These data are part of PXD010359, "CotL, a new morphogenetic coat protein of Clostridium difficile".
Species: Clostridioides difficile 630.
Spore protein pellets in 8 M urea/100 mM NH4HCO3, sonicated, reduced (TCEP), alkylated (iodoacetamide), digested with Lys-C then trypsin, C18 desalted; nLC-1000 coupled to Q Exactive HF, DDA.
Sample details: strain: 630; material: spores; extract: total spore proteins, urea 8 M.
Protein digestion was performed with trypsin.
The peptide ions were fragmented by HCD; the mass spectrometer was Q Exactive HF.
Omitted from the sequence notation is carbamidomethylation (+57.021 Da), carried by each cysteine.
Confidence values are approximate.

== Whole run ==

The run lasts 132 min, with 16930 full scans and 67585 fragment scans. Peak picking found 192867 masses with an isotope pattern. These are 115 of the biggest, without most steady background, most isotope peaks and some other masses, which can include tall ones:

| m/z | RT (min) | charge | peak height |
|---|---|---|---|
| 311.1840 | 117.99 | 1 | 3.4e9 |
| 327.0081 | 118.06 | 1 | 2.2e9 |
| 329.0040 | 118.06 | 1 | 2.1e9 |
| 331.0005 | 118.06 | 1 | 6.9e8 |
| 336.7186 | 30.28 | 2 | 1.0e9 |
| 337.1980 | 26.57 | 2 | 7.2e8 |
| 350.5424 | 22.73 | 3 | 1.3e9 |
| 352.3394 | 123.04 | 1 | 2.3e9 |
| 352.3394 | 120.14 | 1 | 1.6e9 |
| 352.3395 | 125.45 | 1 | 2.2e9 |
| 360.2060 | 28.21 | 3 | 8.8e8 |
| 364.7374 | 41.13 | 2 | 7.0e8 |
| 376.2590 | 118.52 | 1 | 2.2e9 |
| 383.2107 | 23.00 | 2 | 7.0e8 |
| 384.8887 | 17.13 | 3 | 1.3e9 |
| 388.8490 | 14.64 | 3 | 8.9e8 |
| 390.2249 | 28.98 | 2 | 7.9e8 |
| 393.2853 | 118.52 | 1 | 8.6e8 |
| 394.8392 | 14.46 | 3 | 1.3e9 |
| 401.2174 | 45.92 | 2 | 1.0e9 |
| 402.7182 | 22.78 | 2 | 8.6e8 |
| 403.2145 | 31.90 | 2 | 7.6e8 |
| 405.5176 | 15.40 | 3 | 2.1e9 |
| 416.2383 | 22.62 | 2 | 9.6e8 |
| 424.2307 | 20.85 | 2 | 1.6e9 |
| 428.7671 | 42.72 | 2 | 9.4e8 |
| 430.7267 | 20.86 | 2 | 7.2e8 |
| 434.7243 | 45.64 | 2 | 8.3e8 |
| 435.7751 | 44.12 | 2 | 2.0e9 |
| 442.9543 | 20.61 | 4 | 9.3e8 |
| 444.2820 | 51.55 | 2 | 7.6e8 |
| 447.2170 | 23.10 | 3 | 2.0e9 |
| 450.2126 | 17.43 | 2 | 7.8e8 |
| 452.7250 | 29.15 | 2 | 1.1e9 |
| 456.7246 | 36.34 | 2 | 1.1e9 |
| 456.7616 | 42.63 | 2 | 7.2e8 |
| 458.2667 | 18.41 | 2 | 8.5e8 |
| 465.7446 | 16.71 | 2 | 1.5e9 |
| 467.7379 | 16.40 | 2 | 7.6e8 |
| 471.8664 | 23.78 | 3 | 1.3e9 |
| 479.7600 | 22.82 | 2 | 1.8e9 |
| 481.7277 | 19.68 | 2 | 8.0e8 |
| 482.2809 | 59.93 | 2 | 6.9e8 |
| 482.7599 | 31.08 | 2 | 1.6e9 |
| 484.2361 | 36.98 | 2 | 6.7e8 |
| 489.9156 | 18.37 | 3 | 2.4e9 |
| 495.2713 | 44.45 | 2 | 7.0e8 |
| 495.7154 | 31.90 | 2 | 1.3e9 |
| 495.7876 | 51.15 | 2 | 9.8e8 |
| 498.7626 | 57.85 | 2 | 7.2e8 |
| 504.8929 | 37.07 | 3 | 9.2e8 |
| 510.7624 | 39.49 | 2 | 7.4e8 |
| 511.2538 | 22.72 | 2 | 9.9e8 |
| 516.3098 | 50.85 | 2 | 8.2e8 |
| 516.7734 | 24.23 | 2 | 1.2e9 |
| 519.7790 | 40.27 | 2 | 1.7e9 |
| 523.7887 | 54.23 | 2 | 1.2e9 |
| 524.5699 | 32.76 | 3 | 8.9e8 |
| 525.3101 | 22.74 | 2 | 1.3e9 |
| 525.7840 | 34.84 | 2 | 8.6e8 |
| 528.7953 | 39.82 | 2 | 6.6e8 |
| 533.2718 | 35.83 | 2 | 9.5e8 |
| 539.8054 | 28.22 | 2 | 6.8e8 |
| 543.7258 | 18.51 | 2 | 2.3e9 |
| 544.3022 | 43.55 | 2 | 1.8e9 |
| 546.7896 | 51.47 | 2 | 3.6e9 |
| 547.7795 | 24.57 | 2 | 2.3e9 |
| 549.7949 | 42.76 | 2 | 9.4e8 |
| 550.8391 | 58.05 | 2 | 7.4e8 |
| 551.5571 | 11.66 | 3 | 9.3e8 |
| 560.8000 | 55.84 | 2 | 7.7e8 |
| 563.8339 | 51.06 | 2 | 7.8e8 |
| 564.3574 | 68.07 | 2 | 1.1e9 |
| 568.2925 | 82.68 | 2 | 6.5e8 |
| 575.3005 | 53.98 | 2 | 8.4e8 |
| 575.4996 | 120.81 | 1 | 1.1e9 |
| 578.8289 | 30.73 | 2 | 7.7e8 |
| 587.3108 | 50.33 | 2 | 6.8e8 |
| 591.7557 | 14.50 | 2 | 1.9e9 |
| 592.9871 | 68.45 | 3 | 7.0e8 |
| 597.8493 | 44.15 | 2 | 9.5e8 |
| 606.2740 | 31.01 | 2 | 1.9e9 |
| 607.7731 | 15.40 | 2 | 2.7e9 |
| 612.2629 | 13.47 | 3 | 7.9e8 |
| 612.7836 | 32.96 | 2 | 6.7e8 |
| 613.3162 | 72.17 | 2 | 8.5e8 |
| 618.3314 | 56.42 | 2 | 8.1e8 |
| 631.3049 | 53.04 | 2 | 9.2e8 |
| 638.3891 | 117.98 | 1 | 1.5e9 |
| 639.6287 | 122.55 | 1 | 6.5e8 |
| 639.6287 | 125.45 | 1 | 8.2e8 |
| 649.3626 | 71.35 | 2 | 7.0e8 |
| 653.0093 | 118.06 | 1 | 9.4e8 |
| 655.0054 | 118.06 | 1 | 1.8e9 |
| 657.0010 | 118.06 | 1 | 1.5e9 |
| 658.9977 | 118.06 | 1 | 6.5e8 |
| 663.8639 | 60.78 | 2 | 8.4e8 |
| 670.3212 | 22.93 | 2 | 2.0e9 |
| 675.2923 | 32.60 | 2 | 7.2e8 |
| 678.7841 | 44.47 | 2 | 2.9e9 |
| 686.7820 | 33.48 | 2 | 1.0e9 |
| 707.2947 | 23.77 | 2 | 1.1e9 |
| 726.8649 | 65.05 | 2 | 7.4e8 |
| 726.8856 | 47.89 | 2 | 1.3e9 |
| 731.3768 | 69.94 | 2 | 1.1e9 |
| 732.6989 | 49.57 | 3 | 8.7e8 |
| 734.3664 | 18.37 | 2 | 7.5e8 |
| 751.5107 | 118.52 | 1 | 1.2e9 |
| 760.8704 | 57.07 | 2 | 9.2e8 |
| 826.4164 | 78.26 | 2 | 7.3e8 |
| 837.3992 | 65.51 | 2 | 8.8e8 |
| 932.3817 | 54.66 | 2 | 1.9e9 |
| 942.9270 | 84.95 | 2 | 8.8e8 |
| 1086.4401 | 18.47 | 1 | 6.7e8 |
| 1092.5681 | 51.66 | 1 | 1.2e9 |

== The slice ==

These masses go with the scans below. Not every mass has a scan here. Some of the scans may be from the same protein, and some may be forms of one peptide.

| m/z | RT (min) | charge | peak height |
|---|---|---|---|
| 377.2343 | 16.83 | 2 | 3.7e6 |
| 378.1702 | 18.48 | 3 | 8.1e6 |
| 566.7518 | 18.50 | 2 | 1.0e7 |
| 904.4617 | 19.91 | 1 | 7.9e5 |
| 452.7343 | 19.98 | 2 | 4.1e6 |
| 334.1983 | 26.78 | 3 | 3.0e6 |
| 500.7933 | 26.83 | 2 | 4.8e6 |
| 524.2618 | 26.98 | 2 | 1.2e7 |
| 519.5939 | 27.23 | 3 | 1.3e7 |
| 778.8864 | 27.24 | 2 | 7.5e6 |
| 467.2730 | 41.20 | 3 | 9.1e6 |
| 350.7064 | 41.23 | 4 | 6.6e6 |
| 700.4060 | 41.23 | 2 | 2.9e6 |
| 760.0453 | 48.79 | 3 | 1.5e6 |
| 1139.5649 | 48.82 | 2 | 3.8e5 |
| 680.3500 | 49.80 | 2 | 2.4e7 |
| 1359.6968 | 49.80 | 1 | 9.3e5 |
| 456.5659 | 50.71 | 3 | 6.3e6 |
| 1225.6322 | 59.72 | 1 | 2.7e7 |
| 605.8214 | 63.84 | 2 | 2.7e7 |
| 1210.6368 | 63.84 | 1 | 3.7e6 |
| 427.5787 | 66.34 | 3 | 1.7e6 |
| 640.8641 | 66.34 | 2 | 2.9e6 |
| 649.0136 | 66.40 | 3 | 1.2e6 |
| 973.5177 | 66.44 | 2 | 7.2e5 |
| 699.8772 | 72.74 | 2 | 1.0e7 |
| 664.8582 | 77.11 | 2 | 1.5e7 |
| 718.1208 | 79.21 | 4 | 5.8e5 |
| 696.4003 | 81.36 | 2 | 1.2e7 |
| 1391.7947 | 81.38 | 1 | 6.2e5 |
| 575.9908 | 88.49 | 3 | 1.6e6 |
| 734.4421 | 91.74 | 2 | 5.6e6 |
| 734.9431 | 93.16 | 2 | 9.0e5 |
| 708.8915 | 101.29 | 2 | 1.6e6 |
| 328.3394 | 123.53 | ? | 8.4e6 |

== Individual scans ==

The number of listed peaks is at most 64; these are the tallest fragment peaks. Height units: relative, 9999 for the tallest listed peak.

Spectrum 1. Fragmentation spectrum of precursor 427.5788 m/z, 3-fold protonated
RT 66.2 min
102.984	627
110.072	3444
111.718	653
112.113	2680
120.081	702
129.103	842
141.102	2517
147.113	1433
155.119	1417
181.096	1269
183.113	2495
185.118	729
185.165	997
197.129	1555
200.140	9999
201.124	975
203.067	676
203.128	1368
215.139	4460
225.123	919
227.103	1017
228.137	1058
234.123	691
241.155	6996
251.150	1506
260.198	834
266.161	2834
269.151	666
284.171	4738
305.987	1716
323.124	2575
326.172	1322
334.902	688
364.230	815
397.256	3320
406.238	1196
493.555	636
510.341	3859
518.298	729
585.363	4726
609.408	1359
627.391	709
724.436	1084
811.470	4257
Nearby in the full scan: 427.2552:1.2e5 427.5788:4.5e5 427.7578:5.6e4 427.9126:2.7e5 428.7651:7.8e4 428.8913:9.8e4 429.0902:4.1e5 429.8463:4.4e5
Candidates:
  NIELSDVILHK [99%]
Protein: Phage protein (CD630_09760, Q183Y1)
Fragment assignments: 110.07 = imm(H), 129.10 = y1-H2O, 147.11 = y1, 183.11 = int LS-H2O, 200.14 = a2, 201.12 = int LS, 203.07 = int SD, 228.14 = b2, 251.15 = int LH, 266.16 = y2-H2O, 284.17 = y2, 397.26 = y3, 406.24 = y7++, 510.34 = y4, 518.30 = y9-H2O++, 609.41 = y5, 724.44 = y6, 811.47 = y7

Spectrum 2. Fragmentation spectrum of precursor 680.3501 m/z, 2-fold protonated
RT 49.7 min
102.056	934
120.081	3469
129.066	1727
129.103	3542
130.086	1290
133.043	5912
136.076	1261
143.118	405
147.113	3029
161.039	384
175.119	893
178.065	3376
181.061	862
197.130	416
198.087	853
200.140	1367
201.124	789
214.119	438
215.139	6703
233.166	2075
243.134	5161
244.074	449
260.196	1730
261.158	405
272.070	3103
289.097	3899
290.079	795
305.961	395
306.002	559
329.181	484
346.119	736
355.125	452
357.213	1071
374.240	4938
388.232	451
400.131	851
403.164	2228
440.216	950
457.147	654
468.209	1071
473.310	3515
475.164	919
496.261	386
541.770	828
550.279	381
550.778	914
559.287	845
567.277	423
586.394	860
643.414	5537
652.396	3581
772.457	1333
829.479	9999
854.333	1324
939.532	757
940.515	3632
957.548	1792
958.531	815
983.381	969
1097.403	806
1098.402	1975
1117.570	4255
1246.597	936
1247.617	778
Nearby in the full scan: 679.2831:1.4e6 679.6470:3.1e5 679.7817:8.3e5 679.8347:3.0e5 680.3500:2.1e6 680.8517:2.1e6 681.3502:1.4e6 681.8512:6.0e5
Candidates:
  IECQGEGLVNLK [99%]
Protein: Phage protein (CD630_09760, Q183Y1)
Fragment assignments: 102.06 = imm(E), 129.10 = y1-H2O, 130.09 = y1-NH3, 133.04 = imm(C(cam)), 147.11 = y1, 214.12 = int VN, 215.14 = a2, 243.13 = b2, 260.20 = y2, 272.07 = int EC-H2O, 289.10 = int CQ, 290.08 = int EC, 346.12 = int CQG, 357.21 = y3-NH3, 374.24 = y3, 403.16 = b3, 473.31 = y4, 475.16 = int ECQG, 550.28 = y10-H2O++, 550.78 = y10-NH3++, 559.29 = y10++, 586.39 = y5, 643.41 = y6, 772.46 = y7, 829.48 = y8, 939.53 = y9-H2O, 940.52 = y9-NH3, 1117.57 = y10

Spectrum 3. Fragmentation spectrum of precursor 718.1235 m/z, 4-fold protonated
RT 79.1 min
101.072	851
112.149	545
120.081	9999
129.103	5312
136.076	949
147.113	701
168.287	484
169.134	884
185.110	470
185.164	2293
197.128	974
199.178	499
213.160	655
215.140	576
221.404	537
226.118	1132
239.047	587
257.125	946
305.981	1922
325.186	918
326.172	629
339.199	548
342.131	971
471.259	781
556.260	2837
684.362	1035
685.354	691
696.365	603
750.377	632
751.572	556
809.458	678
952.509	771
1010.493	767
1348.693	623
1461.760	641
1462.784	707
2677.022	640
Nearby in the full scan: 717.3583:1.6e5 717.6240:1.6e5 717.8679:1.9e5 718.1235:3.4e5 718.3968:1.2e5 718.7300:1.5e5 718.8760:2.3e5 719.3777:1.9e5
Candidates: not identified

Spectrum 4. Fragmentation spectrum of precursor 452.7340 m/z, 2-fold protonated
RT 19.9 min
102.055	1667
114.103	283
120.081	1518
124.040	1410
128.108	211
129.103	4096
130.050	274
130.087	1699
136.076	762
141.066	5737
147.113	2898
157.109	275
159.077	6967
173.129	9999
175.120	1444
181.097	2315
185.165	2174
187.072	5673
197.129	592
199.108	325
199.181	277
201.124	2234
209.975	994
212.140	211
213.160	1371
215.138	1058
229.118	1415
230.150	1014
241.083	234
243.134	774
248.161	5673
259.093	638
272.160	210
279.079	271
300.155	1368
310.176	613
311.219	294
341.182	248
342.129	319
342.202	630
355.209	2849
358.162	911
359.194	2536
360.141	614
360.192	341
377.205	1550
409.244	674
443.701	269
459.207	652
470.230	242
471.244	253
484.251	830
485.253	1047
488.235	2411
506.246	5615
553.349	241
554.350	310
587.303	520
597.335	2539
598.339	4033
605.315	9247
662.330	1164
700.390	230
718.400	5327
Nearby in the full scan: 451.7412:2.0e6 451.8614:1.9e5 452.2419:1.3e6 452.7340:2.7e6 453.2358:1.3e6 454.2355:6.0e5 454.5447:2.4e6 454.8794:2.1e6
Candidates:
  GEIVEETK [99%]
Protein: Proline racemase (CD630_32370, Q17ZY4)
Fragment assignments: 102.06 = imm(E), 129.10 = y1-H2O, 130.09 = y1-NH3, 147.11 = y1, 159.08 = a2, 185.17 = int IV-CO, 187.07 = b2, 201.12 = int VE-CO, 213.16 = int IV, 215.14 = int EI-CO, 229.12 = int VE, 230.15 = y2-H2O, 241.08 = int EE-H2O, 243.13 = int EI, 248.16 = y2, 259.09 = int EE, 272.16 = a3, 300.16 = b3, 342.13 = int EET-H2O, 342.20 = int EIV, 358.16 = int VEE, 359.19 = y3-H2O, 360.14 = int EET, 377.21 = y3, 459.21 = int VEET, 471.24 = int EIVE, 488.24 = y4-H2O, 506.25 = y4, 587.30 = y5-H2O, 605.32 = y5, 700.39 = y6-H2O, 718.40 = y6

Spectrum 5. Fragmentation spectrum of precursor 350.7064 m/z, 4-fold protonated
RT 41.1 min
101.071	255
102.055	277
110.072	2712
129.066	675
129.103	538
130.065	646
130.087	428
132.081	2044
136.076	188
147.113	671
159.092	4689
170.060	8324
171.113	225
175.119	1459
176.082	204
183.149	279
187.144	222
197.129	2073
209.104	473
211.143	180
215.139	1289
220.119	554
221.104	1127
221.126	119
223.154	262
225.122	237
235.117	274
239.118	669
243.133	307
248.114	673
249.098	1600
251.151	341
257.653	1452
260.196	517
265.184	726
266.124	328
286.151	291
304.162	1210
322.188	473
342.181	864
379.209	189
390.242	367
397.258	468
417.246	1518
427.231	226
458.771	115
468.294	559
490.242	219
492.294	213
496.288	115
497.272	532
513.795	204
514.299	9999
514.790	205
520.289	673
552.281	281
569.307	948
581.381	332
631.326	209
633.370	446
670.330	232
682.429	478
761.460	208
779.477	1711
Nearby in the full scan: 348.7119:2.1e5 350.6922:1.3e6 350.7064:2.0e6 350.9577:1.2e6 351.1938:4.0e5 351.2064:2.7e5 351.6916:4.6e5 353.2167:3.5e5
Candidates:
  IEIQHPTLAHIK [99%]
Protein: Proline racemase (CD630_32370, Q17ZY4)
Fragment assignments: 101.07 = imm(Q), 102.06 = imm(E), 110.07 = imm(H), 129.10 = y1-H2O, 130.09 = y1-NH3, 147.11 = y1, 215.14 = a2, 225.12 = b2-H2O, 243.13 = b2, 260.20 = y2, 390.24 = y7++, 397.26 = y3, 458.77 = y8++, 468.29 = y4, 513.80 = y9-H2O++, 581.38 = y5, 682.43 = y6, 761.46 = y7-H2O, 779.48 = y7

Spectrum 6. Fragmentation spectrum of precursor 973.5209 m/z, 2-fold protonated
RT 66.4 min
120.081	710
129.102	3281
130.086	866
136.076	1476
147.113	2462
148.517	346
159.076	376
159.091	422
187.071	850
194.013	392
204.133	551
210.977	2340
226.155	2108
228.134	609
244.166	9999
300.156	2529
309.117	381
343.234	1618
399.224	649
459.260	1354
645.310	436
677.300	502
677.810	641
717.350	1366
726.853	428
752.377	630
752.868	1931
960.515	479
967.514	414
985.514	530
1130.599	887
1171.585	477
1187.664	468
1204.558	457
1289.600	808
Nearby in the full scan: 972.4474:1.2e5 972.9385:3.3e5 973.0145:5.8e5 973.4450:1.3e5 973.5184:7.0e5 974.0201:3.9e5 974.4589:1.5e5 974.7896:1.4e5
Candidates:
  GEIVEETKVADFNAVVPK at M+1 [99%]
Protein: Proline racemase (CD630_32370, Q17ZY4)
Fragment assignments: 120.08 = imm(F), 129.10 = y1-H2O, 130.09 = y1-NH3, 147.11 = y1, 159.08 = a2, 187.07 = b2, 226.16 = y2-H2O, 244.17 = y2, 300.16 = b3, 343.23 = y3, 399.22 = b4, 752.38 = b14++, 960.52 = y9, 967.51 = b9-H2O, 985.51 = b9, 1171.59 = b11

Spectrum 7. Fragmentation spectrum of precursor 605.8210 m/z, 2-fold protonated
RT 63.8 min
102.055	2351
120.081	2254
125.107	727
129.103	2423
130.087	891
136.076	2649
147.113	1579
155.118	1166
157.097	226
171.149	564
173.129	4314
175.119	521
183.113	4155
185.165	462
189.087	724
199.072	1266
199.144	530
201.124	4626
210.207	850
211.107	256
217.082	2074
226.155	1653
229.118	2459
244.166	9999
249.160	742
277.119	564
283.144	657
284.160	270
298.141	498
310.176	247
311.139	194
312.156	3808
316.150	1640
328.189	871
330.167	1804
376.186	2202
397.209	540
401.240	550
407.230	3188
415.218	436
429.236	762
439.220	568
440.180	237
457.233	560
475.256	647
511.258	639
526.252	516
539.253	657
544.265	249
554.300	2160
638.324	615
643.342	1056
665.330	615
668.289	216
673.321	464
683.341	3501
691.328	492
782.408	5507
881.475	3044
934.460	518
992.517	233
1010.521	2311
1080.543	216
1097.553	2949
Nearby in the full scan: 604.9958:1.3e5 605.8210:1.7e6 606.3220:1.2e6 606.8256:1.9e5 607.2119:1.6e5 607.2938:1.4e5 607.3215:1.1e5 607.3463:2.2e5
Candidates:
  LSEVVEFYPK [99%]
Protein: Phage protein (CD630_09760, Q183Y1)
Fragment assignments: 102.06 = imm(E), 120.08 = imm(F), 129.10 = y1-H2O, 130.09 = y1-NH3, 136.08 = imm(Y), 147.11 = y1, 171.15 = int VV-CO, 173.13 = a2, 183.11 = b2-H2O, 189.09 = int SE-CO, 199.07 = int SE-H2O, 199.14 = int VV, 201.12 = b2, 211.11 = int EV-H2O, 217.08 = int SE, 226.16 = y2-H2O, 229.12 = int EV, 244.17 = y2, 277.12 = int EF, 283.14 = int FY-CO, 298.14 = int SEV-H2O, 310.18 = int EVV-H2O, 311.14 = int FY, 312.16 = b3-H2O, 316.15 = int SEV, 328.19 = int EVV, 330.17 = b3, 376.19 = int VEF, 401.24 = a4, 407.23 = y3, 415.22 = int SEVV, 429.24 = b4, 440.18 = int EFY, 457.23 = int EVVE, 475.26 = int VVEF, 539.25 = int VEFY, 554.30 = y4, 665.33 = y5-H2O, 683.34 = y5, 782.41 = y6, 881.48 = y7, 992.52 = y8-H2O, 1010.52 = y8, 1097.55 = y9

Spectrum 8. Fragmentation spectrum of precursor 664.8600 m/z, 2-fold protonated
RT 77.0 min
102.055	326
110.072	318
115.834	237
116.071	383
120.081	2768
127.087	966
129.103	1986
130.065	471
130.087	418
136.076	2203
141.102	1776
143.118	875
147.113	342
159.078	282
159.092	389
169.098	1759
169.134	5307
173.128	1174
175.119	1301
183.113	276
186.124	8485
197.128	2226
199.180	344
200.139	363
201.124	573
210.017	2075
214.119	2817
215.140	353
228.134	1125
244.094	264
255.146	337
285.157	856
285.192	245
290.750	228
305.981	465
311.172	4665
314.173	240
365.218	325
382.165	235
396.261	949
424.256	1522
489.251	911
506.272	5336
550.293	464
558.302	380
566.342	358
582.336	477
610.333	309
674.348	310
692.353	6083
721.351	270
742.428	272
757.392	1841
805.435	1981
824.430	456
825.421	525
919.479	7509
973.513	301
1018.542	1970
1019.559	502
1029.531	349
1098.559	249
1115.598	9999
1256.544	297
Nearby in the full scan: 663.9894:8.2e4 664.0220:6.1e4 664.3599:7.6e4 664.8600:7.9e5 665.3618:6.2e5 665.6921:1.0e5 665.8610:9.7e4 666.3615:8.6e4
Candidates:
  NVPVNIWPYAR [99%]
Protein: Phage protein (CD630_09760, Q183Y1)
Fragment assignments: 136.08 = imm(Y), 159.09 = imm(W), 169.13 = int VP-CO, 175.12 = y1, 186.12 = a2, 197.13 = int VP, 200.14 = int NI-CO, 214.12 = b2, 228.13 = int NI, 311.17 = b3, 424.26 = int PVNI, 489.25 = y4-NH3, 506.27 = y4, 558.30 = y9++, 610.33 = int PVNIW, 692.35 = y5, 805.44 = y6, 919.48 = y7, 1018.54 = y8, 1115.60 = y9

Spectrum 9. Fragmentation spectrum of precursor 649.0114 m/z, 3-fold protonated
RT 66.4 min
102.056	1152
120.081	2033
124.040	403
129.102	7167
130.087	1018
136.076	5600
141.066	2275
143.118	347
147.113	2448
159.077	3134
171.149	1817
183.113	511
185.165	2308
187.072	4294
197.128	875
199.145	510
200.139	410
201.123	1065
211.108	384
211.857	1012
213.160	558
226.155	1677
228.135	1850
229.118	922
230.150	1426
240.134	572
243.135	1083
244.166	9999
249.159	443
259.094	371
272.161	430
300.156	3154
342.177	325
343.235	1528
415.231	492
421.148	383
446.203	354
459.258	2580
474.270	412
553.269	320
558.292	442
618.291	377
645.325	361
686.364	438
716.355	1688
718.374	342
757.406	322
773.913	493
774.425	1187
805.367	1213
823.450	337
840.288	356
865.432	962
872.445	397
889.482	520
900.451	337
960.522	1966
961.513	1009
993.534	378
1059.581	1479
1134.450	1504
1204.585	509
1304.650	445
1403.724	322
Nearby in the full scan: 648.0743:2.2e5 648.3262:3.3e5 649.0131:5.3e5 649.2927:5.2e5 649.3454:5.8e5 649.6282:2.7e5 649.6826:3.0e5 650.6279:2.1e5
Compared with scan 4, the neutral mass is about 1040.56 Da heavier. Shared peaks include that scan's b2, b3 and y1.
Candidates:
  GEIVEETKVADFNAVVPK [95%]
Protein: Proline racemase (CD630_32370, Q17ZY4)
Fragment assignments: 102.06 = imm(E), 120.08 = imm(F), 129.10 = y1-H2O, 130.09 = y1-NH3, 147.11 = y1, 159.08 = a2, 187.07 = b2, 226.16 = y2-H2O, 244.17 = y2, 272.16 = a3, 300.16 = b3, 343.24 = y3, 773.91 = y14++, 823.45 = y15++, 872.45 = y8-NH3, 889.48 = y8, 960.52 = y9, 1059.58 = y10

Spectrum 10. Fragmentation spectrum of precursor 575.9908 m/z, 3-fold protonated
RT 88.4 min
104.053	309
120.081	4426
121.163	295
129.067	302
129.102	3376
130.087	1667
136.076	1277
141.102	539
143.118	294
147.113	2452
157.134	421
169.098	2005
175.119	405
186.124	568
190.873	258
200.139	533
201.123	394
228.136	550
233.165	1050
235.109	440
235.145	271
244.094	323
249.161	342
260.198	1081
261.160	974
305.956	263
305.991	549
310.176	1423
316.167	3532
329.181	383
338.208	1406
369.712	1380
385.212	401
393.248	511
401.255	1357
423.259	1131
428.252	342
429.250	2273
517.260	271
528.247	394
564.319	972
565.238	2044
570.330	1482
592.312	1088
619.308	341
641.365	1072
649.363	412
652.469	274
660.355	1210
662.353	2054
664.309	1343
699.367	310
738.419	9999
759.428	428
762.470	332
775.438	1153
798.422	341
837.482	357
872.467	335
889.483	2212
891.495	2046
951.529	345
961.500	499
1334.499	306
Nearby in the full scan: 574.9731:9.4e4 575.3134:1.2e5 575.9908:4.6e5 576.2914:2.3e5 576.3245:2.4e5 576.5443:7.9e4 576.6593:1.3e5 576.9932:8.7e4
Candidates:
  AKEVSFLNVPAFLYK [99%]
Protein: Proline racemase (CD630_32370, Q17ZY4)
Fragment assignments: 120.08 = imm(F), 129.10 = y1-H2O, 130.09 = y1-NH3, 136.08 = imm(Y), 141.10 = int PA-CO, 147.11 = y1, 169.10 = int PA, 200.14 = b2, 228.14 = int LN, 233.17 = int FL-CO, 235.11 = int SF, 261.16 = int FL, 310.18 = y2, 316.17 = int PAF, 329.18 = b3, 369.71 = y6++, 423.26 = y3, 428.25 = b4, 429.25 = int PAFL, 570.33 = y4, 592.31 = int PAFLY, 641.37 = y5, 662.35 = b6, 738.42 = y6, 775.44 = b7, 837.48 = y7, 889.48 = b8, 951.53 = y8

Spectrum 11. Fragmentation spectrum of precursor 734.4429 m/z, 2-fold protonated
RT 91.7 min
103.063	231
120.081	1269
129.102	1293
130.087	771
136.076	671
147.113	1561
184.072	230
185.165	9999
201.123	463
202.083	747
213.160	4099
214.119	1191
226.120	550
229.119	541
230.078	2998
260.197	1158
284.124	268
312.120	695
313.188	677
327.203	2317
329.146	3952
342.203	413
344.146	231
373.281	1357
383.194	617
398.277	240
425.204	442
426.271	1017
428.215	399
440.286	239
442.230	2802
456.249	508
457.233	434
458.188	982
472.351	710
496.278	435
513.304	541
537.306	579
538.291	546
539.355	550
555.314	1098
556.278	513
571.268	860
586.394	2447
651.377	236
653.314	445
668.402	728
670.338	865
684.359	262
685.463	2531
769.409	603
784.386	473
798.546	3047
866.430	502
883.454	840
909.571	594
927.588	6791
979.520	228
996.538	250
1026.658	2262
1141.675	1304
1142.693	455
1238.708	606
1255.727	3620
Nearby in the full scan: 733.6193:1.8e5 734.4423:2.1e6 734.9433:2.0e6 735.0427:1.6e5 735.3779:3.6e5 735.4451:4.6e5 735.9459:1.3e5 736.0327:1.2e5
Candidates:
  LVNDVELVNVLIK [99%]
Protein: Phage protein (CD630_09760, Q183Y1)
Fragment assignments: 129.10 = y1-H2O, 130.09 = y1-NH3, 147.11 = y1, 185.17 = a2, 201.12 = int VE-CO, 202.08 = int ND-CO, 213.16 = b2, 214.12 = int VN, 229.12 = int VE, 230.08 = int ND, 260.20 = y2, 313.19 = int VNV, 327.20 = b3, 329.15 = int VND, 342.20 = int VEL, 344.15 = int DVE, 373.28 = y3, 425.20 = b4-NH3, 426.27 = int LVNV, 428.22 = int VNDV, 440.29 = int NVLI, 442.23 = b4, 456.25 = int ELVN, 457.23 = int DVEL, 458.19 = int NDVE, 472.35 = y4, 586.39 = y5, 653.31 = b6-NH3, 670.34 = b6, 685.46 = y6, 798.55 = y7, 909.57 = y8-H2O, 927.59 = y8, 996.54 = b9, 1026.66 = y9, 1141.68 = y10, 1238.71 = y11-NH3, 1255.73 = y11

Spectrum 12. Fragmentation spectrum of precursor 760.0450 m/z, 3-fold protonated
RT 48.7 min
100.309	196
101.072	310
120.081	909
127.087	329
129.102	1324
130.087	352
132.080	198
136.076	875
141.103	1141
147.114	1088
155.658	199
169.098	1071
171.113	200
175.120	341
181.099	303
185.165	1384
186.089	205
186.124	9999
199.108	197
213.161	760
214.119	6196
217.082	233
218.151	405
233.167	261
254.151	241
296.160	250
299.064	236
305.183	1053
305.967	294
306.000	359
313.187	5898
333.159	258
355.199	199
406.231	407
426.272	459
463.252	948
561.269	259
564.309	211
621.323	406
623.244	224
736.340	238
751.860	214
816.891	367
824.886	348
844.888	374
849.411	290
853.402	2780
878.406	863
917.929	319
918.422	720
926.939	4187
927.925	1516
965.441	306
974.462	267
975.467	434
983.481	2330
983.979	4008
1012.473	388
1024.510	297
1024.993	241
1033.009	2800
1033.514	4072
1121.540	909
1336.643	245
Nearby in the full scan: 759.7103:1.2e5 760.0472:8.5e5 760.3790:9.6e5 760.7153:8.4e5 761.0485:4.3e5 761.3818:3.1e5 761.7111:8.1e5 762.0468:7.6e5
Candidates:
  NVVIFGQGQVDRSPCGTGTSAK [99%]
Protein: Proline racemase (CD630_32370, Q17ZY4)
Fragment assignments: 101.07 = imm(Q), 120.08 = imm(F), 129.10 = y1-H2O, 130.09 = y1-NH3, 147.11 = y1, 185.17 = int VI-CO, 186.09 = int GQ, 186.12 = a2, 213.16 = int VI, 214.12 = b2, 218.15 = y2, 296.16 = b3-NH3, 305.18 = y3, 313.19 = b3, 333.16 = int FGQ, 406.23 = y4, 426.27 = b4, 463.25 = y5, 561.27 = y11++, 564.31 = y6, 621.32 = y7, 751.86 = y15-H2O++, 824.89 = y16++, 844.89 = y17-NH3++, 849.41 = b16-NH3++, 853.40 = y17++, 878.41 = y9, 917.93 = y18-H2O++, 918.42 = y18-NH3++, 926.94 = y18++, 965.44 = y10, 974.46 = y19-H2O++, 983.48 = y19++, 983.98 = y19++ isotope, 1024.51 = y20-NH3++, 1033.01 = y20++, 1033.51 = y20++ isotope, 1121.54 = y11

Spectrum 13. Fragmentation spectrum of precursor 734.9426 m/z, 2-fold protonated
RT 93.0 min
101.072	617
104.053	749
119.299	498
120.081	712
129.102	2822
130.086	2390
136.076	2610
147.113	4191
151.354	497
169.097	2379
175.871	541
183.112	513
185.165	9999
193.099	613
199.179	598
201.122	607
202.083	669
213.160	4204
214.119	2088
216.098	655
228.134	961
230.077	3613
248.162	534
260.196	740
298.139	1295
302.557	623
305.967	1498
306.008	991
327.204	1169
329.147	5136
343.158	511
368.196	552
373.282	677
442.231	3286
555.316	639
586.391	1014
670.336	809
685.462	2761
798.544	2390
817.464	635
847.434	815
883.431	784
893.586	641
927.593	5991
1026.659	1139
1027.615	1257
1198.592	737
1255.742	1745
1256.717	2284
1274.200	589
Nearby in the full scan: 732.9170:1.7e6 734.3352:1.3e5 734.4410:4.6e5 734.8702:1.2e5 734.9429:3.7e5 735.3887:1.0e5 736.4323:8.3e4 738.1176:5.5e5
Candidates:
  LVNDVELVNVLIK at M+1 [99%]
Protein: Phage protein (CD630_09760, Q183Y1)
Fragment assignments: 129.10 = y1-H2O, 130.09 = y1-NH3, 147.11 = y1, 185.17 = a2, 202.08 = int ND-CO, 213.16 = b2, 214.12 = int VN, 230.08 = int ND, 260.20 = y2, 327.20 = b3, 329.15 = int VND, 373.28 = y3, 442.23 = b4, 586.39 = y5, 670.34 = b6, 685.46 = y6, 798.54 = y7, 927.59 = y8, 1026.66 = y9, 1255.74 = y11

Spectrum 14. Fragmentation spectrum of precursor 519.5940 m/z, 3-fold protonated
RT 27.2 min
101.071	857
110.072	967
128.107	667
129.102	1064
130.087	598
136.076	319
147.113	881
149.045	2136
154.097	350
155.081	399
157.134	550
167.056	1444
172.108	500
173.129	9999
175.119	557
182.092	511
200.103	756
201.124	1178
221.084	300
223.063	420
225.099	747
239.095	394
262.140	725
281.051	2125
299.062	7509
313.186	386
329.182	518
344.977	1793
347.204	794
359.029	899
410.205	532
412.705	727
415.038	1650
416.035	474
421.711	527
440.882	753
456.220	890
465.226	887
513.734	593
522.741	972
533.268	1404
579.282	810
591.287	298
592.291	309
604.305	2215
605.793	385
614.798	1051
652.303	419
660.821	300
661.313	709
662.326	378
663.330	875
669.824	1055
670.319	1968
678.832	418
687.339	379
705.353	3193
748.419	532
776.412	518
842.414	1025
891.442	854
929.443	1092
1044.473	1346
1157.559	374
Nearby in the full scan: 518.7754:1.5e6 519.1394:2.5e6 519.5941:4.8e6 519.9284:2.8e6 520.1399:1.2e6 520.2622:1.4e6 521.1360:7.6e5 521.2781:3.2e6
Candidates:
  SIQAIDSHTAGEATR [99%]
Protein: Proline racemase (CD630_32370, Q17ZY4)
Fragment assignments: 101.07 = imm(Q), 110.07 = imm(H), 172.11 = int QA-CO, 173.13 = a2, 175.12 = y1, 200.10 = int QA, 201.12 = b2, 225.10 = int SH, 313.19 = int IQA, 329.18 = b3, 347.20 = y3, 410.21 = y12+++, 412.71 = y8-H2O++, 421.71 = y8++, 456.22 = y9-H2O++, 465.23 = y9++, 513.73 = y10-H2O++, 522.74 = y10++, 533.27 = y5, 579.28 = y11++, 604.31 = y6, 605.79 = b12++, 614.80 = y12++, 669.82 = y13-H2O++, 670.32 = y13-NH3++, 678.83 = y13++, 687.34 = y7-H2O, 705.35 = y7, 842.41 = y8, 929.44 = y9, 1044.47 = y10, 1157.56 = y11

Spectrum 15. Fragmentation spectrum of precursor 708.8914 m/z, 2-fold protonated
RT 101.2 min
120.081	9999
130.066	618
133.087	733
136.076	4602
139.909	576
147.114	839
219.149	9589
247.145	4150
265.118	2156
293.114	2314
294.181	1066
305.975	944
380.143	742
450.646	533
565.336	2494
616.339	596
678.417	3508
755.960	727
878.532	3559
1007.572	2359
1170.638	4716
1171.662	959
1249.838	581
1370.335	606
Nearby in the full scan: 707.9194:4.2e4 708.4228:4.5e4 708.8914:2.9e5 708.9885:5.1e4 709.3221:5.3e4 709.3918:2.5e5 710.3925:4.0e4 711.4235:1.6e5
Candidates:
  FVYESILGTLFK [99%]
Protein: Proline racemase (CD630_32370, Q17ZY4)
Fragment assignments: 120.08 = imm(F), 136.08 = imm(Y), 147.11 = y1, 219.15 = a2, 247.15 = b2, 265.12 = int YE-CO, 293.11 = int YE, 294.18 = y2, 380.14 = int YES, 565.34 = y5, 678.42 = y6, 878.53 = y8, 1007.57 = y9, 1170.64 = y10

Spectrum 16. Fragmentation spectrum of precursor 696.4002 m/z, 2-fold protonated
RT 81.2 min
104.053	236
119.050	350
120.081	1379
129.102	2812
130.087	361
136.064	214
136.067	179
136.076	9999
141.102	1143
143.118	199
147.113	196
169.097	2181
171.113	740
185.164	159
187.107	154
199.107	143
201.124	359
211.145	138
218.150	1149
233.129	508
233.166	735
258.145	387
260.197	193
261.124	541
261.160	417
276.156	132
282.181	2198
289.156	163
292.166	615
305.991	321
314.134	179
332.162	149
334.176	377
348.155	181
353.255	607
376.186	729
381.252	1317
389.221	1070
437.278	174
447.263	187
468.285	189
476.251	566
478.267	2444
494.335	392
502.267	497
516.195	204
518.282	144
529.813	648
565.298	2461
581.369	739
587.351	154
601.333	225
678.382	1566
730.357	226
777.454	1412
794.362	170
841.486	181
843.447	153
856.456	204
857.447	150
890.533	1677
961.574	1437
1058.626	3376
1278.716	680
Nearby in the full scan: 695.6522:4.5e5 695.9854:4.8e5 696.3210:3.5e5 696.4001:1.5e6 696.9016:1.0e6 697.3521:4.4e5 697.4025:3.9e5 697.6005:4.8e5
Candidates:
  IGYPALVISPYKA [99%]
Protein: Phage protein (CD630_09760, Q183Y1)
Fragment assignments: 136.08 = imm(Y), 141.10 = int PA-CO, 143.12 = a2, 169.10 = int PA, 171.11 = b2, 201.12 = y2-NH3, 218.15 = y2, 233.13 = int YP-CO, 261.12 = int YP, 282.18 = int PAL, 292.17 = int YK, 332.16 = int YPA, 334.18 = b3, 348.16 = int SPY, 381.25 = int PALV, 389.22 = int PYK, 476.25 = int SPYK, 478.27 = y4, 494.34 = int PALVI, 502.27 = b5, 529.81 = y10++, 565.30 = y5, 581.37 = int PALVIS, 678.38 = y6, 777.45 = y7, 890.53 = y8, 961.57 = y9, 1058.63 = y10, 1278.72 = y12

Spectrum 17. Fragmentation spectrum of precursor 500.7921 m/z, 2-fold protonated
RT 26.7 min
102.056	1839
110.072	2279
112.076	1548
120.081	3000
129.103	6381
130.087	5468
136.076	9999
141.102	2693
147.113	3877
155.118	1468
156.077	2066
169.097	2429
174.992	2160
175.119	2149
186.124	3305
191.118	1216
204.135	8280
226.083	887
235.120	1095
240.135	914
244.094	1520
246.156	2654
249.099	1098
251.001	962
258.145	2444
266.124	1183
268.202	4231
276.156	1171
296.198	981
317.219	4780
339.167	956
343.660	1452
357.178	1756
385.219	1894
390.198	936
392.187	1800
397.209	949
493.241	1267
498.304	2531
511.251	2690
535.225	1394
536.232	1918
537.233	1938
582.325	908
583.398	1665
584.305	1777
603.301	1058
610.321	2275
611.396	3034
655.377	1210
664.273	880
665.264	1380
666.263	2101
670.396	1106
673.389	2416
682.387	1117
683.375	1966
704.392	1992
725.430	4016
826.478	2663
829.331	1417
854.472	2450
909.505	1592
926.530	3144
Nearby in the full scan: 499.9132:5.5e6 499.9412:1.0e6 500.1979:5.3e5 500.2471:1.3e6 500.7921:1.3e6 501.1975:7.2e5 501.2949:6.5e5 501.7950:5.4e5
Candidates:
  LRDIINEK [99%]
Protein: Proline racemase (CD630_32370, Q17ZY4)
Fragment assignments: 102.06 = imm(E), 129.10 = y1-H2O, 130.09 = y1-NH3, 147.11 = y1, 258.15 = y2-H2O, 276.16 = y2, 385.22 = b3, 390.20 = y3, 498.30 = b4, 725.43 = b6, 826.48 = a7, 854.47 = b7

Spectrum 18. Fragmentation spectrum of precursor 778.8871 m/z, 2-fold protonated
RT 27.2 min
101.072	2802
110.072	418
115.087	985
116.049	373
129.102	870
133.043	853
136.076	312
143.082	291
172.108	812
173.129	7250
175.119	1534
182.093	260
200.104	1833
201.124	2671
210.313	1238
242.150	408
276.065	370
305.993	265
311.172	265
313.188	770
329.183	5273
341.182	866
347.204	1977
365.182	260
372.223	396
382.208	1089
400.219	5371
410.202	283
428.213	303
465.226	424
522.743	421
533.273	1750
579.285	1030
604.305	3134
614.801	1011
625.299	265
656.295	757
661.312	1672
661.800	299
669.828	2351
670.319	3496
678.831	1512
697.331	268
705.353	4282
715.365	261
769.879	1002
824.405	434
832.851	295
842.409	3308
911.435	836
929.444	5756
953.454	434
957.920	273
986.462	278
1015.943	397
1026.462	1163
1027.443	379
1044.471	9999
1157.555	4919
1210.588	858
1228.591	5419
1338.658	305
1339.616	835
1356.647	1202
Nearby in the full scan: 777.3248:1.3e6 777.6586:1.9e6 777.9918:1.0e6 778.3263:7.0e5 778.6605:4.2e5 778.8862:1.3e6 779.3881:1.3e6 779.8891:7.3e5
Same neutral mass as scan 14, in a different charge state and at about the same time. Shared peaks include that scan's y9, y9++, y10, y10++, y11, y11++, y12++ and y13++.
Candidates:
  SIQAIDSHTAGEATR [99%]
Protein: Proline racemase (CD630_32370, Q17ZY4)
Fragment assignments: 101.07 = imm(Q), 110.07 = imm(H), 172.11 = int QA-CO, 173.13 = a2, 175.12 = y1, 200.10 = int QA, 201.12 = b2, 242.15 = int IQ, 311.17 = b3-H2O, 313.19 = int IQA, 329.18 = b3, 347.20 = y3, 372.22 = a4, 382.21 = b4-H2O, 400.22 = b4, 428.21 = int QAID, 465.23 = y9++, 522.74 = y10++, 533.27 = y5, 579.29 = y11++, 604.31 = y6, 614.80 = y12++, 669.83 = y13-H2O++, 670.32 = y13-NH3++, 678.83 = y13++, 705.35 = y7, 715.37 = b7, 769.88 = precursor-H2O++, 824.41 = y8-H2O, 842.41 = y8, 911.44 = y9-H2O, 929.44 = y9, 1026.46 = y10-H2O, 1027.44 = y10-NH3, 1044.47 = y10, 1157.56 = y11, 1228.59 = y12, 1339.62 = y13-NH3, 1356.65 = y13

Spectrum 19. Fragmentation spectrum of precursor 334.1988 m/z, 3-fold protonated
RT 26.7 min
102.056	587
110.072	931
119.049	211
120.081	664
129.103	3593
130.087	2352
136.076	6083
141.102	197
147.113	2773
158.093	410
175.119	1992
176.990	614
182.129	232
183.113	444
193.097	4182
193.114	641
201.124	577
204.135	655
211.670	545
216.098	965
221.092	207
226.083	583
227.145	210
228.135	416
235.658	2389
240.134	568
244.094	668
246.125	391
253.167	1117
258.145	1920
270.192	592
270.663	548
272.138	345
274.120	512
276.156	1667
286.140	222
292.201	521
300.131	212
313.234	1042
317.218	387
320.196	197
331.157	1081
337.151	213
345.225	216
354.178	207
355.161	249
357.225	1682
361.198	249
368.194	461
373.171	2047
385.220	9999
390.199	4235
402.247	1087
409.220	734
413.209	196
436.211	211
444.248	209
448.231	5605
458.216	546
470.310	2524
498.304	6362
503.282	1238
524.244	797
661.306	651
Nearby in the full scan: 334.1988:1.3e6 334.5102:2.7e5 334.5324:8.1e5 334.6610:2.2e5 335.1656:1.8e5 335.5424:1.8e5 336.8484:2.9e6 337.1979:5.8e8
Same neutral mass as scan 17, at another charge and at about the same time. The peaks in common include scan 17's b3, b4, y1, y2 and y3.
Candidates:
  LRDIINEK [99%]
Protein: Proline racemase (CD630_32370, Q17ZY4)
Fragment assignments: 102.06 = imm(E), 129.10 = y1-H2O, 130.09 = y1-NH3, 147.11 = y1, 193.11 = b3++, 216.10 = int NE-CO, 226.08 = int NE-H2O, 228.14 = int IN, 244.09 = int NE, 253.17 = b2-NH3, 258.15 = y2-H2O, 270.19 = b2, 272.14 = int RD, 276.16 = y2, 357.23 = a3, 368.19 = b3-NH3, 373.17 = y3-NH3, 385.22 = b3, 390.20 = y3, 444.25 = y7++, 470.31 = a4, 498.30 = b4, 503.28 = y4

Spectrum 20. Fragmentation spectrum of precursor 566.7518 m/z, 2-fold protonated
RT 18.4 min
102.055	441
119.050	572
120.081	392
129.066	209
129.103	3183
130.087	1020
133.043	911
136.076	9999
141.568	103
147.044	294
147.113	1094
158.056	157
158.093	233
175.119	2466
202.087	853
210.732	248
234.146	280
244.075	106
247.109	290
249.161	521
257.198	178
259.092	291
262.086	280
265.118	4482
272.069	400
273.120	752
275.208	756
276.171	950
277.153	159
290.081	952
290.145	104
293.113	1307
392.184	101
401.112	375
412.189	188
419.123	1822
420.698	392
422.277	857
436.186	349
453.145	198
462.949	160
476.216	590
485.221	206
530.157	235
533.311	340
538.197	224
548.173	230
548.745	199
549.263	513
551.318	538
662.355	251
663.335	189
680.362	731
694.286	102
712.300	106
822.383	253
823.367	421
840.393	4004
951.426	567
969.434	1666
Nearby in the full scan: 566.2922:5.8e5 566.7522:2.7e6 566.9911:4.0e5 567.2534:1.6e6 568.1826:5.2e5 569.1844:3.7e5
Candidates:
  YECEEFKK [99%]
Protein: Phage protein (CD630_09760, Q183Y1)
Fragment assignments: 102.06 = imm(E), 120.08 = imm(F), 129.10 = y1-H2O, 130.09 = y1-NH3, 133.04 = imm(C(cam)), 136.08 = imm(Y), 147.11 = y1, 257.20 = y2-H2O, 259.09 = int EE, 262.09 = int EC-CO, 265.12 = a2, 272.07 = int EC-H2O, 275.21 = y2, 276.17 = int FK, 290.08 = int EC, 293.11 = b2, 401.11 = int ECE-H2O, 412.19 = y6-NH3++, 419.12 = int ECE, 420.70 = y6++, 422.28 = y3, 453.15 = b3, 476.22 = y7-H2O++, 485.22 = y7++, 533.31 = y4-H2O, 551.32 = y4, 662.36 = y5-H2O, 663.34 = y5-NH3, 680.36 = y5, 822.38 = y6-H2O, 823.37 = y6-NH3, 840.39 = y6, 951.43 = y7-H2O, 969.43 = y7

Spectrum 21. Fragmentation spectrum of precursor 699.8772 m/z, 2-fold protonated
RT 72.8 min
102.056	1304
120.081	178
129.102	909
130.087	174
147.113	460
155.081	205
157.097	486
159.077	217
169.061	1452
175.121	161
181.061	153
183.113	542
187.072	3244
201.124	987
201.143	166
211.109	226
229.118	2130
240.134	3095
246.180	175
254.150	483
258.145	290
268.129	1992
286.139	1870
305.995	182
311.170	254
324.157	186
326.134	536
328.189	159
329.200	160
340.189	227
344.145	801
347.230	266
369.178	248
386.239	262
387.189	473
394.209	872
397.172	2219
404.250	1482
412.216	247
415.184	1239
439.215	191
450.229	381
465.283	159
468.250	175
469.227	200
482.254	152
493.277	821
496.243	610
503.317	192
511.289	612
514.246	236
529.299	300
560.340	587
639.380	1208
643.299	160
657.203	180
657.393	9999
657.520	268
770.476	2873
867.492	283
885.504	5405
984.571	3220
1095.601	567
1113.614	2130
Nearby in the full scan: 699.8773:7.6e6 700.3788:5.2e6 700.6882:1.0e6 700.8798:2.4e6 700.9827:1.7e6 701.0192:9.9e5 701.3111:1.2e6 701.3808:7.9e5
Candidates:
  EGVEVDLPGVGTVK [99%]
Protein: Proline racemase (CD630_32370, Q17ZY4)
Fragment assignments: 102.06 = a1, 129.10 = y1-H2O, 130.09 = y1-NH3, 147.11 = y1, 155.08 = int PG, 157.10 = int GV, 159.08 = a2, 169.06 = b2-H2O, 183.11 = int TV-H2O, 187.07 = b2, 201.12 = int TV, 211.11 = int VE-H2O, 229.12 = int VE, 246.18 = y2, 254.15 = int PGV, 258.15 = a3, 268.13 = b3-H2O, 286.14 = b3, 311.17 = int PGVG, 326.13 = int EVD-H2O, 328.19 = int VEV, 329.20 = y7++, 344.15 = int EVD, 347.23 = y3, 386.24 = y4-H2O, 387.19 = a4, 397.17 = b4-H2O, 404.25 = y4, 412.22 = int PGVGT, 415.18 = b4, 496.24 = b5-H2O, 503.32 = y5, 511.29 = int PGVGTV, 514.25 = b5, 560.34 = y6, 639.38 = y7-H2O, 657.39 = y7, 770.48 = y8, 867.49 = y9-H2O, 885.50 = y9, 984.57 = y10, 1095.60 = y11-H2O, 1113.61 = y11

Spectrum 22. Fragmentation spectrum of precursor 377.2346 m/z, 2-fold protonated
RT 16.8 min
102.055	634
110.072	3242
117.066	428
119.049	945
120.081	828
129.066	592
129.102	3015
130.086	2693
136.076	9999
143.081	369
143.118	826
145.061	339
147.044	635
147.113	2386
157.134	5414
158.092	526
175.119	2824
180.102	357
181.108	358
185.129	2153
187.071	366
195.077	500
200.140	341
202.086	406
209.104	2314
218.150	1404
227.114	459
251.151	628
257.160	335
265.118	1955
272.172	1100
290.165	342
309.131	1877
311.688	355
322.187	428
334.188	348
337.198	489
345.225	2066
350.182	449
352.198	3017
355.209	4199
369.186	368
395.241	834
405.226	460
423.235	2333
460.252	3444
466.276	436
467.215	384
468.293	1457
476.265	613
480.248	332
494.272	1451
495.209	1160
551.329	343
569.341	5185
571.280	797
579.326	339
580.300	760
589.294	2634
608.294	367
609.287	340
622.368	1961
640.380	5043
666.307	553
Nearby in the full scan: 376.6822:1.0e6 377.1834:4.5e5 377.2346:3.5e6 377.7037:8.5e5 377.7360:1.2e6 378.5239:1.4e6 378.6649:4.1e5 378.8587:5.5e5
Candidates:
  LATLHAK [99%]
Protein: Proline racemase (CD630_32370, Q17ZY4)
Fragment assignments: 110.07 = imm(H), 129.10 = y1-H2O, 130.09 = y1-NH3, 147.11 = y1, 157.13 = a2, 185.13 = b2, 200.14 = y2-H2O, 218.15 = y2, 311.69 = y6-H2O++, 322.19 = int LHA, 334.19 = int TLH-H2O, 337.20 = y3-H2O, 352.20 = int TLH, 355.21 = y3, 423.24 = int ATLH, 468.29 = y4, 551.33 = y5-H2O, 569.34 = y5, 622.37 = y6-H2O, 640.38 = y6

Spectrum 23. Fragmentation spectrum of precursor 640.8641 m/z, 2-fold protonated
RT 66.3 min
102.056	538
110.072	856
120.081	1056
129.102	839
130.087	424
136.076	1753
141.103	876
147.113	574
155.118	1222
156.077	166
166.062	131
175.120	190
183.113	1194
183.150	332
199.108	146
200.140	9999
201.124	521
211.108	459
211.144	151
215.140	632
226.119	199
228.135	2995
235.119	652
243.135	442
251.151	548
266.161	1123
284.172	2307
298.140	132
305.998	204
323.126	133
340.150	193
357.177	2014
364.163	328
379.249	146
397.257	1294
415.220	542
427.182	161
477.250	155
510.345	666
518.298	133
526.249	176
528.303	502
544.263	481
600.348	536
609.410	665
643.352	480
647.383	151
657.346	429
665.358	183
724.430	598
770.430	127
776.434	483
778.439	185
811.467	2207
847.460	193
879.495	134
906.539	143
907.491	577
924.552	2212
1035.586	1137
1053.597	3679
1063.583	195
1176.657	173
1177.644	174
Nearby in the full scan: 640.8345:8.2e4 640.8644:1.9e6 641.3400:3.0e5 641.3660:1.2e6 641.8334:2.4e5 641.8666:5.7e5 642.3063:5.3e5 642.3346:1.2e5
Same neutral mass as scan 1, in a different charge state and at about the same time. Recurring here: scan 1's b2, y1, y2, y3, y4, y5, y6 and y7.
Candidates:
  NIELSDVILHK [99%]
Protein: Phage protein (CD630_09760, Q183Y1)
Fragment assignments: 102.06 = imm(E), 110.07 = imm(H), 129.10 = y1-H2O, 130.09 = y1-NH3, 147.11 = y1, 183.11 = int LS-H2O, 200.14 = a2, 201.12 = int LS, 211.11 = b2-NH3, 215.14 = int IE-CO, 228.14 = b2, 243.14 = int IE, 251.15 = int LH, 266.16 = y2-H2O, 284.17 = y2, 340.15 = b3-NH3, 357.18 = b3, 397.26 = y3, 415.22 = int LSDV, 510.35 = y4, 518.30 = y9-H2O++, 609.41 = y5, 724.43 = y6, 811.47 = y7, 906.54 = y8-H2O, 924.55 = y8, 1035.59 = y9-H2O, 1053.60 = y9

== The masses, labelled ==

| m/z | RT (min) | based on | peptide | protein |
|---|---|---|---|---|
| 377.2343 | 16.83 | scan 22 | LATLHAK | CD630_32370 |
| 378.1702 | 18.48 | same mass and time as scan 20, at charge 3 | YECEEFKK | Phage protein (Q183Y1) |
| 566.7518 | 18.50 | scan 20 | YECEEFKK | Phage protein (Q183Y1) |
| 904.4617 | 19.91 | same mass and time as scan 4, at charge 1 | GEIVEETK | CD630_32370 |
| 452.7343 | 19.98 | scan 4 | GEIVEETK | CD630_32370 |
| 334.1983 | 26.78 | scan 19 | LRDIINEK | CD630_32370 |
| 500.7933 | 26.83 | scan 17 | LRDIINEK | CD630_32370 |
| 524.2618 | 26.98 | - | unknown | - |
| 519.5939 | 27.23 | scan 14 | SIQAIDSHTAGEATR | CD630_32370 |
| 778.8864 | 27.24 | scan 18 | SIQAIDSHTAGEATR | CD630_32370 |
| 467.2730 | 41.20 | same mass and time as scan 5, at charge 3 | IEIQHPTLAHIK | CD630_32370 |
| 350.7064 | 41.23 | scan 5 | IEIQHPTLAHIK | CD630_32370 |
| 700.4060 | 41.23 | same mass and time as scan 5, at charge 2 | IEIQHPTLAHIK | CD630_32370 |
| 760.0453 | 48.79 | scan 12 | NVVIFGQGQVDRSPCGTGTSAK | CD630_32370 |
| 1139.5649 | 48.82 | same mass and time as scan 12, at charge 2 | NVVIFGQGQVDRSPCGTGTSAK | CD630_32370 |
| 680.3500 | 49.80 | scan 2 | IECQGEGLVNLK | Phage protein (Q183Y1) |
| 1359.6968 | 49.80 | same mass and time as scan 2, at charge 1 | IECQGEGLVNLK | Phage protein (Q183Y1) |
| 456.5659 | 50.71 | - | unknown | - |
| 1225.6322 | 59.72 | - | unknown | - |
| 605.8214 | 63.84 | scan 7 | LSEVVEFYPK | Phage protein (Q183Y1) |
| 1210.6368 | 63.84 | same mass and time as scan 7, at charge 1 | LSEVVEFYPK | Phage protein (Q183Y1) |
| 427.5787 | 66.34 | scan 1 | NIELSDVILHK | Phage protein (Q183Y1) |
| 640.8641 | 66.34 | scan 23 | NIELSDVILHK | Phage protein (Q183Y1) |
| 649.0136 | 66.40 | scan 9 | GEIVEETKVADFNAVVPK | CD630_32370 |
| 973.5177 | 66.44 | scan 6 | GEIVEETKVADFNAVVPK at M+1 | CD630_32370 |
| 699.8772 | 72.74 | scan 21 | EGVEVDLPGVGTVK | CD630_32370 |
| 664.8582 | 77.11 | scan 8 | NVPVNIWPYAR | Phage protein (Q183Y1) |
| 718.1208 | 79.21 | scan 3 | unknown | - |
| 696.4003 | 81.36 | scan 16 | IGYPALVISPYKA | Phage protein (Q183Y1) |
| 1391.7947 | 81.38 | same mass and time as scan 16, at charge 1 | IGYPALVISPYKA | Phage protein (Q183Y1) |
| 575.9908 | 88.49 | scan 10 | AKEVSFLNVPAFLYK | CD630_32370 |
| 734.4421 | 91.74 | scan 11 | LVNDVELVNVLIK | Phage protein (Q183Y1) |
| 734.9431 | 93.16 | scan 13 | LVNDVELVNVLIK at M+1 | Phage protein (Q183Y1) |
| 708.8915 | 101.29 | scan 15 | FVYESILGTLFK | CD630_32370 |
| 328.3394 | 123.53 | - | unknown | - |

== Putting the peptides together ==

- Scans 1, 2, 7, 8, 11, 13, 16, 20 and 23: 7 peptides of Phage protein (CD630_09760, Q183Y1). These scans cover residues 11-34, 51-68, 73-84, 111-121 and 131-143 of its 143 residues.
- Scans 4, 5, 6, 9, 10, 12, 14, 15, 17, 18, 19, 21 and 22: 10 peptides of Proline racemase (CD630_32370, Q17ZY4). These scans cover residues 6-20, 137-165, 202-221, 241-269 and 278-307 of its 335 residues.